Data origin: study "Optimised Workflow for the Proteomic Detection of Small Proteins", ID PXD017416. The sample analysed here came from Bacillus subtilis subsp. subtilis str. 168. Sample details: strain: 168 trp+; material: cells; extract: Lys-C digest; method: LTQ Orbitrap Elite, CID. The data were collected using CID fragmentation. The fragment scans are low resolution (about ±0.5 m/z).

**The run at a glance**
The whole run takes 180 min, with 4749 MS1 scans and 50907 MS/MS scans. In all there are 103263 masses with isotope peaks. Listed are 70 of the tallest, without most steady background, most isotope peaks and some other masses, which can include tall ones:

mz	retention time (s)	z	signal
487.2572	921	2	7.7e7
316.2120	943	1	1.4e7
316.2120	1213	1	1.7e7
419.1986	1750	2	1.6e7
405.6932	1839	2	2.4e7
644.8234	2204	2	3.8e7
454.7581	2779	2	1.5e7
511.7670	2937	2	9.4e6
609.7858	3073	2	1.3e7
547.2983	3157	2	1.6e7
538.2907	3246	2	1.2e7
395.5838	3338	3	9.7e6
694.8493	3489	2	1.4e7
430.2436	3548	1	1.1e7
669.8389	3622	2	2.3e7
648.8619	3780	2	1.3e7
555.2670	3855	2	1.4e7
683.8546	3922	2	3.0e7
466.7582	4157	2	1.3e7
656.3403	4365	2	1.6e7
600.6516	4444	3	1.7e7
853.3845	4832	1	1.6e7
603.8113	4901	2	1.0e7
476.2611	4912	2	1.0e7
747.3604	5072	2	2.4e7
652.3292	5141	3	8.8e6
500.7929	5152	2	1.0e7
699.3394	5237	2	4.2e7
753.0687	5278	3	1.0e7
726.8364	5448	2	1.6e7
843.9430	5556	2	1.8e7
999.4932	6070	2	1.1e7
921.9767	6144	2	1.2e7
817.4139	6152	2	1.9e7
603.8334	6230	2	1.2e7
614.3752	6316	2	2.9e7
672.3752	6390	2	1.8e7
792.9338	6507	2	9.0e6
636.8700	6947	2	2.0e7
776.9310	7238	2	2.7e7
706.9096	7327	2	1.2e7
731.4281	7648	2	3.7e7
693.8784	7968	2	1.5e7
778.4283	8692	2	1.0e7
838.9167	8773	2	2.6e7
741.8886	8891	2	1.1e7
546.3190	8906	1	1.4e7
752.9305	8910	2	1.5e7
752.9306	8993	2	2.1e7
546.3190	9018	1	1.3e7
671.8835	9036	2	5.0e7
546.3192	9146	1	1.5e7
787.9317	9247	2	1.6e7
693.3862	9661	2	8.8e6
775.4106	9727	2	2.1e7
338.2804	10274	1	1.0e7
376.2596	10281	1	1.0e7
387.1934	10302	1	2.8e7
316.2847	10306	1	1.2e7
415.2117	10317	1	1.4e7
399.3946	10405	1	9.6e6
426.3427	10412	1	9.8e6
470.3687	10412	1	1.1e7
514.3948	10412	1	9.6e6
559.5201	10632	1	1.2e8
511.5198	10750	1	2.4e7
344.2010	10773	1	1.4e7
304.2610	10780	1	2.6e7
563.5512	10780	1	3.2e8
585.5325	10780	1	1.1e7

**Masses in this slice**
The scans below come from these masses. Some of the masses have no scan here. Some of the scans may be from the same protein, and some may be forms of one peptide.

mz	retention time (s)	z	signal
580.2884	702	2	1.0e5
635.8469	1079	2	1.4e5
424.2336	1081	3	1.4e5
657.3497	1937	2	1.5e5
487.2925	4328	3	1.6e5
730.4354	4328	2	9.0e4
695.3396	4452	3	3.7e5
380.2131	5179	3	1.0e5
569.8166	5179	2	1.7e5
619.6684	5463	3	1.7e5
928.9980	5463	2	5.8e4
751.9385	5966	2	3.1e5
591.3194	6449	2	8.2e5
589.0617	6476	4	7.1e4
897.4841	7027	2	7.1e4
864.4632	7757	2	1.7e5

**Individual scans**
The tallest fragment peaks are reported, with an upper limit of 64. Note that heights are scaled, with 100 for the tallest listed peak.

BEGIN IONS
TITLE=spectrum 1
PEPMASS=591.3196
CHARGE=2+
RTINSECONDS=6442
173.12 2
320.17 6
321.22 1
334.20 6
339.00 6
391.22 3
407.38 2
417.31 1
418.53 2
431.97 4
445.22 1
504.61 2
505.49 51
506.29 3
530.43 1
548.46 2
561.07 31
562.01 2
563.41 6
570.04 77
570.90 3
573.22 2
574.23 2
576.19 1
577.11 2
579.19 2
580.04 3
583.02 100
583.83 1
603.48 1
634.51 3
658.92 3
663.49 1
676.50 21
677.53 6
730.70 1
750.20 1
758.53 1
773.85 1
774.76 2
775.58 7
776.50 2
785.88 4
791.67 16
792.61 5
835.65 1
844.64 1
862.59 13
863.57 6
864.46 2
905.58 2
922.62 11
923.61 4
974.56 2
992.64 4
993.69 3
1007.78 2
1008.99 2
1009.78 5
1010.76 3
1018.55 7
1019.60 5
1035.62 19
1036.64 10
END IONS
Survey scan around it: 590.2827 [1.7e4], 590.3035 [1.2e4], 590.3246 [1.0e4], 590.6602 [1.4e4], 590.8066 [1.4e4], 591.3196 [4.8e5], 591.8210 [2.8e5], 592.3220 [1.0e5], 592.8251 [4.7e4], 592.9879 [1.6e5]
Matches:
  (carb)-EFADLRFIK: 90%
Protein: Proline--tRNA ligase (proS, O31755)
Identified fragments: 320.17 = b2 | 339.00 = y5++ | 391.22 = b3 | 407.38 = y3 | 431.97 = y7++ | 505.49 = y8++ | 506.29 = b4 | 563.41 = y4 | 676.50 = y5 | 677.53 = y5 isotope | 775.58 = b6 | 776.50 = b6 isotope | 791.67 = y6 | 792.61 = y6 isotope | 862.59 = y7 | 863.57 = y7 isotope | 905.58 = b7-NH3 | 922.62 = b7 | 923.61 = b7 isotope | 992.64 = y8-NH3 | 993.69 = y8-NH3 isotope | 1009.78 = y8 | 1010.76 = y8 isotope | 1018.55 = b8-NH3 | 1019.60 = b8-NH3 isotope | 1035.62 = b8 | 1036.64 = b8 isotope

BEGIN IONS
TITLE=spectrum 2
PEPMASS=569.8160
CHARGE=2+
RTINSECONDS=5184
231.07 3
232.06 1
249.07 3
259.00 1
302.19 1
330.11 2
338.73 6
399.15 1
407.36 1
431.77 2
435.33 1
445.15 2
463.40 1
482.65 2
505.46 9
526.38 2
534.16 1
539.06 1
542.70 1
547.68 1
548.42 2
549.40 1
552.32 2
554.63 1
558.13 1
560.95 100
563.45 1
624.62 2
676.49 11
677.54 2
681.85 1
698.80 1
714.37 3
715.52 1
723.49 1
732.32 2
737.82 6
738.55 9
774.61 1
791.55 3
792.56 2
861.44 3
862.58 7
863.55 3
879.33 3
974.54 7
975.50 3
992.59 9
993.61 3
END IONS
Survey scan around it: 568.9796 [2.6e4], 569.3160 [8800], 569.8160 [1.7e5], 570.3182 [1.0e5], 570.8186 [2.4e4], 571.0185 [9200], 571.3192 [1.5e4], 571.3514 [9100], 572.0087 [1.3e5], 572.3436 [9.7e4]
Compared with scan 1, the neutral mass is about 43.01 Da lighter. Recurring here: scan 1's y5, y5++, y6, y7 and y8++. Moved by the same mass: that scan's b8 to 992.59.
Matches:
  EFADLRFIK: 99%
Protein: Proline--tRNA ligase (proS, O31755)
Identified fragments: 249.07 = a2 | 338.73 = y5++ | 445.15 = b4-H2O | 505.46 = y8++ | 560.95 = prec-H2O++ | 676.49 = y5 | 677.54 = y5 isotope | 714.37 = b6-H2O | 715.52 = b6-H2O isotope | 791.55 = y6 | 792.56 = y6 isotope | 861.44 = b7-H2O | 862.58 = y7 | 863.55 = y7 isotope | 974.54 = b8-H2O | 992.59 = b8 | 993.61 = b8 isotope

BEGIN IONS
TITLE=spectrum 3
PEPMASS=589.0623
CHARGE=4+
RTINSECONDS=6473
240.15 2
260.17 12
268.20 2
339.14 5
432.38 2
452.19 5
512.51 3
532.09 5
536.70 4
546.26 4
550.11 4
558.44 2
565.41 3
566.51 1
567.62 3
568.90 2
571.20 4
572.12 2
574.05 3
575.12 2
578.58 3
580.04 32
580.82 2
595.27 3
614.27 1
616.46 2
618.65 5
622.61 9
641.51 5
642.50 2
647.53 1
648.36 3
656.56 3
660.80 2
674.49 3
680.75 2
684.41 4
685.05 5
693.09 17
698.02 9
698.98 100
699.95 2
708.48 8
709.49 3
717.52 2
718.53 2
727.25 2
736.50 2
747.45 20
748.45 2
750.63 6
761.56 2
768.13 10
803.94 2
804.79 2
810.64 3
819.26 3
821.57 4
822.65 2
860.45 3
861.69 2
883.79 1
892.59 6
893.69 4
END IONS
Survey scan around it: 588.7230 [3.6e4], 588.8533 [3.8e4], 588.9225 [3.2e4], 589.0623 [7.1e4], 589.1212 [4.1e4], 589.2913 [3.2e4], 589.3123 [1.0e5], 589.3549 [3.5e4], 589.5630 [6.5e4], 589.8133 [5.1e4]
Matches:
  (carb)-ADDRFVLVLVRGDHEVNDIK: 75%
Protein: Proline--tRNA ligase (proS, O31755), if the peptide is right
Identified fragments: 260.17 = y2 | 622.61 = b16+++ | 641.51 = y11++ | 648.36 = b5 | 693.09 = b12++ | 698.02 = y12++ | 698.98 = b18+++ | 747.45 = b6 or y13++ | 750.63 = b13++ | 860.45 = b7

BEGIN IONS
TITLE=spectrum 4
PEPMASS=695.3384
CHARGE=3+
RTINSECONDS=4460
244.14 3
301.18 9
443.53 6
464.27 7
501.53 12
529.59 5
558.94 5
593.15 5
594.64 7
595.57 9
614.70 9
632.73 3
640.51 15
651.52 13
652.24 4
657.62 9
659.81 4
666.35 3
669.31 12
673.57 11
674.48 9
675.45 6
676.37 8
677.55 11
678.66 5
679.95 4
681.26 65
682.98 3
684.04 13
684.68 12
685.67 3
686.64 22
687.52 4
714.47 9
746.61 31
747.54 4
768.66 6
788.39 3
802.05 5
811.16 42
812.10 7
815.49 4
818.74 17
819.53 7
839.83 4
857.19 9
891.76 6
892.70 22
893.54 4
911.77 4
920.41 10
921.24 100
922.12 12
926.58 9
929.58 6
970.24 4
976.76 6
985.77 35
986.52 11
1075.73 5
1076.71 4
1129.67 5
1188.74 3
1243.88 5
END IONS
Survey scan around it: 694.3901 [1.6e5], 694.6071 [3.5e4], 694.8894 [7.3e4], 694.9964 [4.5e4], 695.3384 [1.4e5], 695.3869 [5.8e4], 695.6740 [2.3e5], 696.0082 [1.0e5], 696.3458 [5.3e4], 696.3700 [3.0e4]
Matches:
  (carb)-AEGYEVLYDDRAERAGVK: 80%
Protein: Proline--tRNA ligase (proS, O31755), if the peptide is right
Identified fragments: 244.14 = b2 | 301.18 = b3 | 464.27 = b4 | 501.53 = y9++ | 558.94 = y10++ | 593.15 = b5 | 595.57 = y15+++ | 614.70 = y16+++ | 640.51 = y11++ | 657.62 = y17+++ | 677.55 = b11++ | 746.61 = y13++ | 811.16 = y14++ | 892.70 = y15++ | 920.41 = b16++ | 921.24 = y16++ | 985.77 = y17++

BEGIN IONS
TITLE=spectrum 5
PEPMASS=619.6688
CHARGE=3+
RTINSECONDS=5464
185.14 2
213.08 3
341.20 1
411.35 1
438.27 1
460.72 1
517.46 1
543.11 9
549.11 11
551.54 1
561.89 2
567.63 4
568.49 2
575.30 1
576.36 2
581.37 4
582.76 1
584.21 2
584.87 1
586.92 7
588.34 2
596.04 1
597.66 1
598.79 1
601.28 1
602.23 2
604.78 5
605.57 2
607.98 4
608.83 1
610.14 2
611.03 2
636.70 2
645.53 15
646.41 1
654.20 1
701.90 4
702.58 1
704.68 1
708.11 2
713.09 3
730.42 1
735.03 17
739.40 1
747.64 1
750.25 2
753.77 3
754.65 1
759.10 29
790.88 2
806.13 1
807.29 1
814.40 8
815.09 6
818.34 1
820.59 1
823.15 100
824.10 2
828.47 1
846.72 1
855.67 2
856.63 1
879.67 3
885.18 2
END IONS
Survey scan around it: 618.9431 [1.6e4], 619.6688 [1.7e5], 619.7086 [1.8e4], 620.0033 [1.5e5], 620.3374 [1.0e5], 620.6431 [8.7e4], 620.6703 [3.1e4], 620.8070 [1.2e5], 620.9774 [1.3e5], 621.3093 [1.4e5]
Matches:
  VIQNIQQIVREEMEK: 99%
Protein: Proline--tRNA ligase (proS, O31755)
Identified fragments: 185.14 = a2 | 213.08 = b2 | 543.11 = y13-H2O+++ | 549.11 = y13+++ | 581.37 = y9++ | 645.53 = y10++ | 701.90 = y11++ | 759.10 = y12++ | 823.15 = y13++ | 879.67 = y14++

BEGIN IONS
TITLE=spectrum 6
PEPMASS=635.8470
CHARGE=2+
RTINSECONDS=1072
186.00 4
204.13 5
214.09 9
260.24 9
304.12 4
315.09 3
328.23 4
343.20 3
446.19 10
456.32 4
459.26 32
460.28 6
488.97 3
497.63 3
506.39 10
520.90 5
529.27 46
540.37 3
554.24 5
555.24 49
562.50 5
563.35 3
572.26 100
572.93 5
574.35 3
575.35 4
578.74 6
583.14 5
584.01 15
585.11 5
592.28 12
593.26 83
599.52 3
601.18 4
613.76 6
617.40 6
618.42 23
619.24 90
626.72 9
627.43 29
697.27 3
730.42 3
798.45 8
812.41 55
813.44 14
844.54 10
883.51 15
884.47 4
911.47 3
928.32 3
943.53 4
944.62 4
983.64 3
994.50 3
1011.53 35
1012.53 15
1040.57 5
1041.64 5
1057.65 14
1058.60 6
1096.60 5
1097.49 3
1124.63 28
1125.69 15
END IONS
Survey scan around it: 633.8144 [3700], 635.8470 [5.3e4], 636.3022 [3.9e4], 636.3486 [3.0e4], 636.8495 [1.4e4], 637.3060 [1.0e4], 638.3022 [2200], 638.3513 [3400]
Matches:
  NVNVNRDAQIK: 99%
Protein: Proline--tRNA ligase (proS, O31755)
Identified fragments: 214.09 = b2 | 260.24 = y2 | 328.23 = b3 | 459.26 = y4 | 460.28 = y4 isotope | 506.39 = b9++ | 529.27 = y9++ | 574.35 = y5 | 626.72 = prec-H2O++ | 697.27 = b6 | 730.42 = y6 | 812.41 = b7 | 813.44 = b7 isotope | 844.54 = y7 | 883.51 = b8 | 884.47 = b8 isotope | 943.53 = y8 | 994.50 = b9-NH3 | 1011.53 = b9 | 1012.53 = b9 isotope | 1040.57 = y9-NH3 | 1057.65 = y9 | 1058.60 = y9 isotope | 1096.60 = a10 | 1124.63 = b10 | 1125.69 = b10 isotope

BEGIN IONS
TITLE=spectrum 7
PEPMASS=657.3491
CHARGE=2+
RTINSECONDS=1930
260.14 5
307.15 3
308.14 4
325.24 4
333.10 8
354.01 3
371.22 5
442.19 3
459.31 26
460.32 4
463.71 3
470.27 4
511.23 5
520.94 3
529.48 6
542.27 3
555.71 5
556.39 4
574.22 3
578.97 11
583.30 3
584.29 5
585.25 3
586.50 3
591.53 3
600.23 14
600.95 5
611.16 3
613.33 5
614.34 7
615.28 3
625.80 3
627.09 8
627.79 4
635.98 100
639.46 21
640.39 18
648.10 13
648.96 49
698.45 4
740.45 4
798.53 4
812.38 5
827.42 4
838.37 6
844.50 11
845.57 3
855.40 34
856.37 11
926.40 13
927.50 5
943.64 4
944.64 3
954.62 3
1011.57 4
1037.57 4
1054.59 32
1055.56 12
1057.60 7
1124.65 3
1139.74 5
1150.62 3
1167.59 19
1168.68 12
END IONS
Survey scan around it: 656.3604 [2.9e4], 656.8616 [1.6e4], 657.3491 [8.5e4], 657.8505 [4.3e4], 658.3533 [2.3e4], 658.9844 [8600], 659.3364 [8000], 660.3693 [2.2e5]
Compared with scan 6, the neutral mass is about 43.00 Da heavier. Shared peaks include scan 6's y2, y4, y7, y8 and y9. Shifted by that mass: that scan's b6 to 740.45, b7 to 855.40, b8 to 926.40, b9 to 1054.59, b10 to 1167.59.
Matches:
  (carb)-NVNVNRDAQIK: 90%
Protein: Proline--tRNA ligase (proS, O31755)
Identified fragments: 260.14 = y2 | 459.31 = y4 | 460.32 = y4 isotope | 470.27 = b4 | 578.97 = y10++ | 584.29 = b5 | 740.45 = b6 | 838.37 = b7-NH3 | 844.50 = y7 | 845.57 = y7 isotope | 855.40 = b7 | 856.37 = b7 isotope | 926.40 = b8 | 927.50 = b8 isotope | 943.64 = y8 | 944.64 = y8 isotope | 1037.57 = b9-NH3 | 1054.59 = b9 | 1055.56 = b9 isotope | 1057.60 = y9 | 1150.62 = b10-NH3 | 1167.59 = b10 | 1168.68 = b10 isotope

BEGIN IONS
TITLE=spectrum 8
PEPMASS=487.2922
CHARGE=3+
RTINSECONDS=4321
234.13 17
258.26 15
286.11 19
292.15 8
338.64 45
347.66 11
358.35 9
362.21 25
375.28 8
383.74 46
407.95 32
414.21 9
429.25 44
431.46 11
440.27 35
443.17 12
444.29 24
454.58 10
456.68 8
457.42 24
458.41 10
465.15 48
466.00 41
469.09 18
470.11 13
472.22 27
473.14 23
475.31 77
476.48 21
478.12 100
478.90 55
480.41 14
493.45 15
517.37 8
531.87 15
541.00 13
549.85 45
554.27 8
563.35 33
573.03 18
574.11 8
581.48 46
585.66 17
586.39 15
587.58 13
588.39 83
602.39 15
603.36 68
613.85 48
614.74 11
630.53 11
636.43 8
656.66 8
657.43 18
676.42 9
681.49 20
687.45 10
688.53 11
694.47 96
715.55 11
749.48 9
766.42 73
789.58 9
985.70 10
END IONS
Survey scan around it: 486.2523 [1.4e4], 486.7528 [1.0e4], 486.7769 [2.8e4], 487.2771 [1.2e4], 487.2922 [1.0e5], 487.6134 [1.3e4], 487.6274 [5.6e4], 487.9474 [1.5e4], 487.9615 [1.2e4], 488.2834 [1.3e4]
Matches:
  RLPLTLYQIQSK: 99%
Protein: Proline--tRNA ligase (proS, O31755)
Identified fragments: 234.13 = y2 | 347.66 = b6++ | 362.21 = y3 | 383.74 = y6++ | 429.25 = b7++ | 440.27 = y7++ | 475.31 = y4 | 476.48 = y4 isotope | 480.41 = b4 | 493.45 = b8++ | 541.00 = b9-H2O++ | 549.85 = b9++ | 563.35 = b5-H2O | 581.48 = b5 | 603.36 = y5 | 613.85 = b10++ | 657.43 = b11++ | 676.42 = b6-H2O | 694.47 = b6 | 766.42 = y6 | 985.70 = b8

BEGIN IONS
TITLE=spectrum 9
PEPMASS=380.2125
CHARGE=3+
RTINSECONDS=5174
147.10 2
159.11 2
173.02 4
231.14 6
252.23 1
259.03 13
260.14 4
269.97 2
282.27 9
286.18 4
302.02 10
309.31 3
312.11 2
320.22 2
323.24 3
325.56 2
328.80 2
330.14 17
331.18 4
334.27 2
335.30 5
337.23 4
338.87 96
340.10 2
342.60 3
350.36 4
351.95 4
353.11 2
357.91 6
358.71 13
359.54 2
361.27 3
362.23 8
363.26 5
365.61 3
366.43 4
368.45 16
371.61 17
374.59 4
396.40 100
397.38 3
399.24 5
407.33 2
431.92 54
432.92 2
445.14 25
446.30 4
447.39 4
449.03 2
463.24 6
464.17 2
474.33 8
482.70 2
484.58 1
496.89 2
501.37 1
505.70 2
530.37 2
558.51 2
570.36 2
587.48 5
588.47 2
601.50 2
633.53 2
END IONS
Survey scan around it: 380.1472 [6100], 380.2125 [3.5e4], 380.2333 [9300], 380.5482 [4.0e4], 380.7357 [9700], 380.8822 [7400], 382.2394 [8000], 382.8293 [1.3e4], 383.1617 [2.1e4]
Compared with scan 1, the neutral mass is about 43.01 Da lighter. Shared peaks include scan 1's y3, y5++ and y7++. Shifted by that mass: that scan's b4 to 463.24.
Matches:
  EFADLRFIK: 99%
Protein: Proline--tRNA ligase (proS, O31755)
Identified fragments: 282.27 = y4++ | 330.14 = b3-H2O | 338.87 = y5++ | 396.40 = y6++ | 407.33 = y3 | 431.92 = y7++ | 445.14 = b4-H2O | 446.30 = b4-H2O isotope | 463.24 = b4 | 464.17 = b4 isotope

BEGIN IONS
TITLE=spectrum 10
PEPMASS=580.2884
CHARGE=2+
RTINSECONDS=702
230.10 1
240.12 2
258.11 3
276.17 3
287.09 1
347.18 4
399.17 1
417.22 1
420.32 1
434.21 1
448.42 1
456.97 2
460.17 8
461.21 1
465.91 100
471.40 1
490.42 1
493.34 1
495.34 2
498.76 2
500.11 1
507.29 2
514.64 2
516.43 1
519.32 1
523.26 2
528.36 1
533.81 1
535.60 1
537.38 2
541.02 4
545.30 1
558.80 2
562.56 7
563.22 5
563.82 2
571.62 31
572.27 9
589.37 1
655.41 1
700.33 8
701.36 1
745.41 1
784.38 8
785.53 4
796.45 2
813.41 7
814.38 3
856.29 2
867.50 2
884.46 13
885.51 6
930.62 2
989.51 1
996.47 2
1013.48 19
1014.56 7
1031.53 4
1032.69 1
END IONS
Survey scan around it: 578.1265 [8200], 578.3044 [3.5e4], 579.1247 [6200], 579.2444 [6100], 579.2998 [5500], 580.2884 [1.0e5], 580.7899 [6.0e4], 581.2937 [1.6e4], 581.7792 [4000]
Matches:
  NDGQRELAEK: 99%
Protein: Proline--tRNA ligase (proS, O31755)
Identified fragments: 258.11 = y2-H2O | 276.17 = y2 | 347.18 = y3 | 460.17 = y4 | 461.21 = y4 isotope | 465.91 = y8++ | 507.29 = b9++ | 571.62 = prec-H2O++ | 700.33 = b6 | 701.36 = b6 isotope | 813.41 = b7 | 814.38 = b7 isotope | 884.46 = b8 | 885.51 = b8 isotope | 930.62 = y8 | 996.47 = b9-NH3 | 1013.48 = b9 | 1014.56 = b9 isotope

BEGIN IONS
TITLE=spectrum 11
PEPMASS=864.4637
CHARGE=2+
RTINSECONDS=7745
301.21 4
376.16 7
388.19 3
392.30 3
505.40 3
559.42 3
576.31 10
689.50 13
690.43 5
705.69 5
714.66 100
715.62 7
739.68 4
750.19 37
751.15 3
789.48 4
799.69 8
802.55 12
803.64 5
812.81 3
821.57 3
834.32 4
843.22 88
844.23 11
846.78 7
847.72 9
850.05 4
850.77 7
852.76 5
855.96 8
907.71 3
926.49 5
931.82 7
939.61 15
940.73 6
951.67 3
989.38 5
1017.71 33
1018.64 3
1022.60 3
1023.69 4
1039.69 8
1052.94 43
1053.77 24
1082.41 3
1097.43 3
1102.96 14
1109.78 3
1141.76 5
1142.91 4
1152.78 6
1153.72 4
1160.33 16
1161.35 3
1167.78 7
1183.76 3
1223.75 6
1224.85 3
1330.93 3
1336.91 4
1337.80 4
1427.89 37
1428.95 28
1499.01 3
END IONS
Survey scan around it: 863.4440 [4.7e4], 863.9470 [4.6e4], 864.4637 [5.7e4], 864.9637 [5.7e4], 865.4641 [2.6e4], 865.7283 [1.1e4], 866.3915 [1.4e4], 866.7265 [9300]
Matches:
  (carb)-SVAPYDLHILALNMK: 75%
Protein: Proline--tRNA ligase (proS, O31755), if the peptide is right
Identified fragments: 301.21 = b3 | 392.30 = y3 | 505.40 = y4 | 559.42 = y5-NH3 | 576.31 = y5 | 689.50 = y6 | 690.43 = y6 isotope | 714.66 = y12++ | 750.19 = y13++ | 789.48 = b7 | 799.69 = y14++ | 802.55 = y7 | 803.64 = y7 isotope | 926.49 = b8 | 939.61 = y8 | 940.73 = y8 isotope | 1039.69 = b9 | 1052.94 = y9 | 1053.77 = y9 isotope | 1152.78 = b10 | 1153.72 = b10 isotope | 1167.78 = y10 | 1223.75 = b11 | 1224.85 = b11 isotope | 1330.93 = y11 | 1336.91 = b12 | 1337.80 = b12 isotope | 1427.89 = y12 | 1428.95 = y12 isotope | 1499.01 = y13

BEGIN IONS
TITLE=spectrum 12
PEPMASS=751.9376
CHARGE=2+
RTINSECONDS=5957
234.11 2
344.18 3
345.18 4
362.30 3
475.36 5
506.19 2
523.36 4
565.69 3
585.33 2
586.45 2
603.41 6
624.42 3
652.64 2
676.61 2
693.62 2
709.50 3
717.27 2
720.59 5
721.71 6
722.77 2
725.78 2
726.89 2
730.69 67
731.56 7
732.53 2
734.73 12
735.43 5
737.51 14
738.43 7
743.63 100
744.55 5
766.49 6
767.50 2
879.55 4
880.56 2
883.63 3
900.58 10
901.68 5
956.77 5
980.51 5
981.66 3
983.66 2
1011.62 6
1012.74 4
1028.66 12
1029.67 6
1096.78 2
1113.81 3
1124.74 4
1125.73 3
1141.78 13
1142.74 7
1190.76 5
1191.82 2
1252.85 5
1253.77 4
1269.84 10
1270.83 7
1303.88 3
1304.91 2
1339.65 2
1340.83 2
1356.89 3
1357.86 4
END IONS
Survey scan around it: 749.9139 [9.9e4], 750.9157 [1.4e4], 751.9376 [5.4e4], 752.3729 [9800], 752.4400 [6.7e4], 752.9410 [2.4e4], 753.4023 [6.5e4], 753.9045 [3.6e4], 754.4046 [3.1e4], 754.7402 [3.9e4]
Relative to scan 8, this peptide measures about 43.01 Da heavier. Recurring here: scan 8's y2, y3, y4, y5 and y6. Moved by the same mass: that scan's b4 to 523.36, b5 to 624.42, b6 to 737.51, b8 to 1028.66.
Matches:
  (carb)-RLPLTLYQIQSK: 85%
Protein: Proline--tRNA ligase (proS, O31755)
Identified fragments: 234.11 = y2 | 344.18 = y3-H2O | 345.18 = y3-NH3 | 362.30 = y3 | 475.36 = y4 | 523.36 = b4 | 586.45 = y5-NH3 | 603.41 = y5 | 624.42 = b5 | 652.64 = y11++ | 709.50 = a6 | 720.59 = b6-NH3 | 737.51 = b6 | 738.43 = b6 isotope | 766.49 = y6 | 767.50 = y6 isotope | 879.55 = y7 | 880.56 = y7 isotope | 883.63 = b7-NH3 | 900.58 = b7 | 901.68 = b7 isotope | 980.51 = y8 | 981.66 = y8 isotope | 1011.62 = b8-NH3 | 1012.74 = b8-NH3 isotope | 1028.66 = b8 | 1029.67 = b8 isotope | 1124.74 = b9-NH3 | 1125.73 = b9-NH3 isotope | 1141.78 = b9 | 1142.74 = b9 isotope | 1190.76 = y10 | 1191.82 = y10 isotope | 1252.85 = b10-NH3 | 1253.77 = b10-NH3 isotope | 1269.84 = b10 | 1270.83 = b10 isotope | 1303.88 = y11 | 1304.91 = y11 isotope | 1356.89 = b11

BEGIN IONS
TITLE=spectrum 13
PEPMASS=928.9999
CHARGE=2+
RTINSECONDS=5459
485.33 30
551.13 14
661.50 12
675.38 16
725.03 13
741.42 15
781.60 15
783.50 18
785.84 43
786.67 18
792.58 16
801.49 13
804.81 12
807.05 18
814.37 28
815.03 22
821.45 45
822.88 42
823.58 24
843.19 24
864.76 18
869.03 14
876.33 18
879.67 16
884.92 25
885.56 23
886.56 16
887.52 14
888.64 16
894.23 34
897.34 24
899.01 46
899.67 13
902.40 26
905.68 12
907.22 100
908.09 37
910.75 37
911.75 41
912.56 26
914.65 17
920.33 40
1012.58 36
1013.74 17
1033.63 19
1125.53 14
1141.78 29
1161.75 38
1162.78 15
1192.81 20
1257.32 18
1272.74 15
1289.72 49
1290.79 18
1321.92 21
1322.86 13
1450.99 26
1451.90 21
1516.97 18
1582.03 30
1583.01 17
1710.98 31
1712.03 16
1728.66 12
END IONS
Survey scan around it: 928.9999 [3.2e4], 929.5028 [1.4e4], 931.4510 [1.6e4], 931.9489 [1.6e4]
Matches:
  VIQNIQQIVREEMEK: 99%
Protein: Proline--tRNA ligase (proS, O31755)
Identified fragments: 821.45 = y6 | 822.88 = y13++ | 879.67 = y14++ | 920.33 = prec-H2O++ | 1033.63 = y8 | 1161.75 = y9 | 1162.78 = y9 isotope | 1192.81 = b10 | 1272.74 = y10-NH3 | 1289.72 = y10 | 1290.79 = y10 isotope | 1321.92 = b11 | 1322.86 = b11 isotope | 1450.99 = b12 | 1451.90 = b12 isotope | 1516.97 = y12 | 1582.03 = b13 | 1583.01 = b13 isotope | 1710.98 = b14 | 1712.03 = b14 isotope

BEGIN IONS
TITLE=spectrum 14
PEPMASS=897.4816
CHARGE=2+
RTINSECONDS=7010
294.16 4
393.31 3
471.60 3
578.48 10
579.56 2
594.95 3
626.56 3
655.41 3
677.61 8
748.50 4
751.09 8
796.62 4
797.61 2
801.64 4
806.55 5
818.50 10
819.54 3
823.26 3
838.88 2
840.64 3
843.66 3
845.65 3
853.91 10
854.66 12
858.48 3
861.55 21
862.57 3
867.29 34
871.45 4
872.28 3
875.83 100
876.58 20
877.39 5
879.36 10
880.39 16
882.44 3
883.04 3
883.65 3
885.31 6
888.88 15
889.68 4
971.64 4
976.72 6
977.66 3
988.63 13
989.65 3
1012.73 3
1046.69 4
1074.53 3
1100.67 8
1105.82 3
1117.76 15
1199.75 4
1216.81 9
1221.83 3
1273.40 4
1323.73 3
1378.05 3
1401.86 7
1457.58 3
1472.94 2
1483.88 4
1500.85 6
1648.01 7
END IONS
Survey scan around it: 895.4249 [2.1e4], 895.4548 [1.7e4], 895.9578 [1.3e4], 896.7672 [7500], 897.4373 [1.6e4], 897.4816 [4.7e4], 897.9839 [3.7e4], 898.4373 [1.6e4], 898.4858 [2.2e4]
Matches:
  (carb)-GTIRFAEGIEVGQVFK: 85%
Protein: Proline--tRNA ligase (proS, O31755)
Identified fragments: 393.31 = y3 | 578.48 = y5 | 579.56 = y5 isotope | 677.61 = y6 | 801.64 = b7-NH3 | 806.55 = y7 | 818.50 = b7 | 819.54 = b7 isotope | 858.48 = b8-NH3 | 888.88 = prec-H2O++ | 971.64 = b9-NH3 | 976.72 = y9 | 977.66 = y9 isotope | 988.63 = b9 | 989.65 = b9 isotope | 1100.67 = b10-NH3 | 1105.82 = y10 | 1117.76 = b10 | 1199.75 = b11-NH3 | 1216.81 = b11 | 1401.86 = b13 | 1472.94 = a14 | 1483.88 = b14-NH3 | 1500.85 = b14 | 1648.01 = b15

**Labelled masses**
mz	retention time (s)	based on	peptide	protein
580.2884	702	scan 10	NDGQRELAEK	proS
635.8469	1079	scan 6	NVNVNRDAQIK	proS
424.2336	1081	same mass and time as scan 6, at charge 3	NVNVNRDAQIK	proS
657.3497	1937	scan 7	(carb)-NVNVNRDAQIK	proS
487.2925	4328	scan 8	RLPLTLYQIQSK	proS
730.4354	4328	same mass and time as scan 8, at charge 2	RLPLTLYQIQSK	proS
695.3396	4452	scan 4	(carb)-AEGYEVLYDDRAERAGVK (uncertain)	proS, if the peptide is right
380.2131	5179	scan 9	EFADLRFIK	proS
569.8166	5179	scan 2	EFADLRFIK	proS
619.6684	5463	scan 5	VIQNIQQIVREEMEK	proS
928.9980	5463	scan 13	VIQNIQQIVREEMEK	proS
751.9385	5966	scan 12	(carb)-RLPLTLYQIQSK	proS
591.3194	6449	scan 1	(carb)-EFADLRFIK	proS
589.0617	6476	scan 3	(carb)-ADDRFVLVLVRGDHEVNDIK (uncertain)	proS, if the peptide is right
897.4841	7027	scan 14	(carb)-GTIRFAEGIEVGQVFK	proS
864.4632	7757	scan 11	(carb)-SVAPYDLHILALNMK (uncertain)	proS, if the peptide is right

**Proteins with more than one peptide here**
- Scans 1, 2, 5, 6, 7, 8, 9, 10, 12, 13 and 14: 6 peptides of Proline--tRNA ligase (proS, O31755). These scans cover residues 49-63, 127-138, 369-388, 398-413 and 482-491 of its 564 residues. Scans 3, 4 and 11 may belong here too.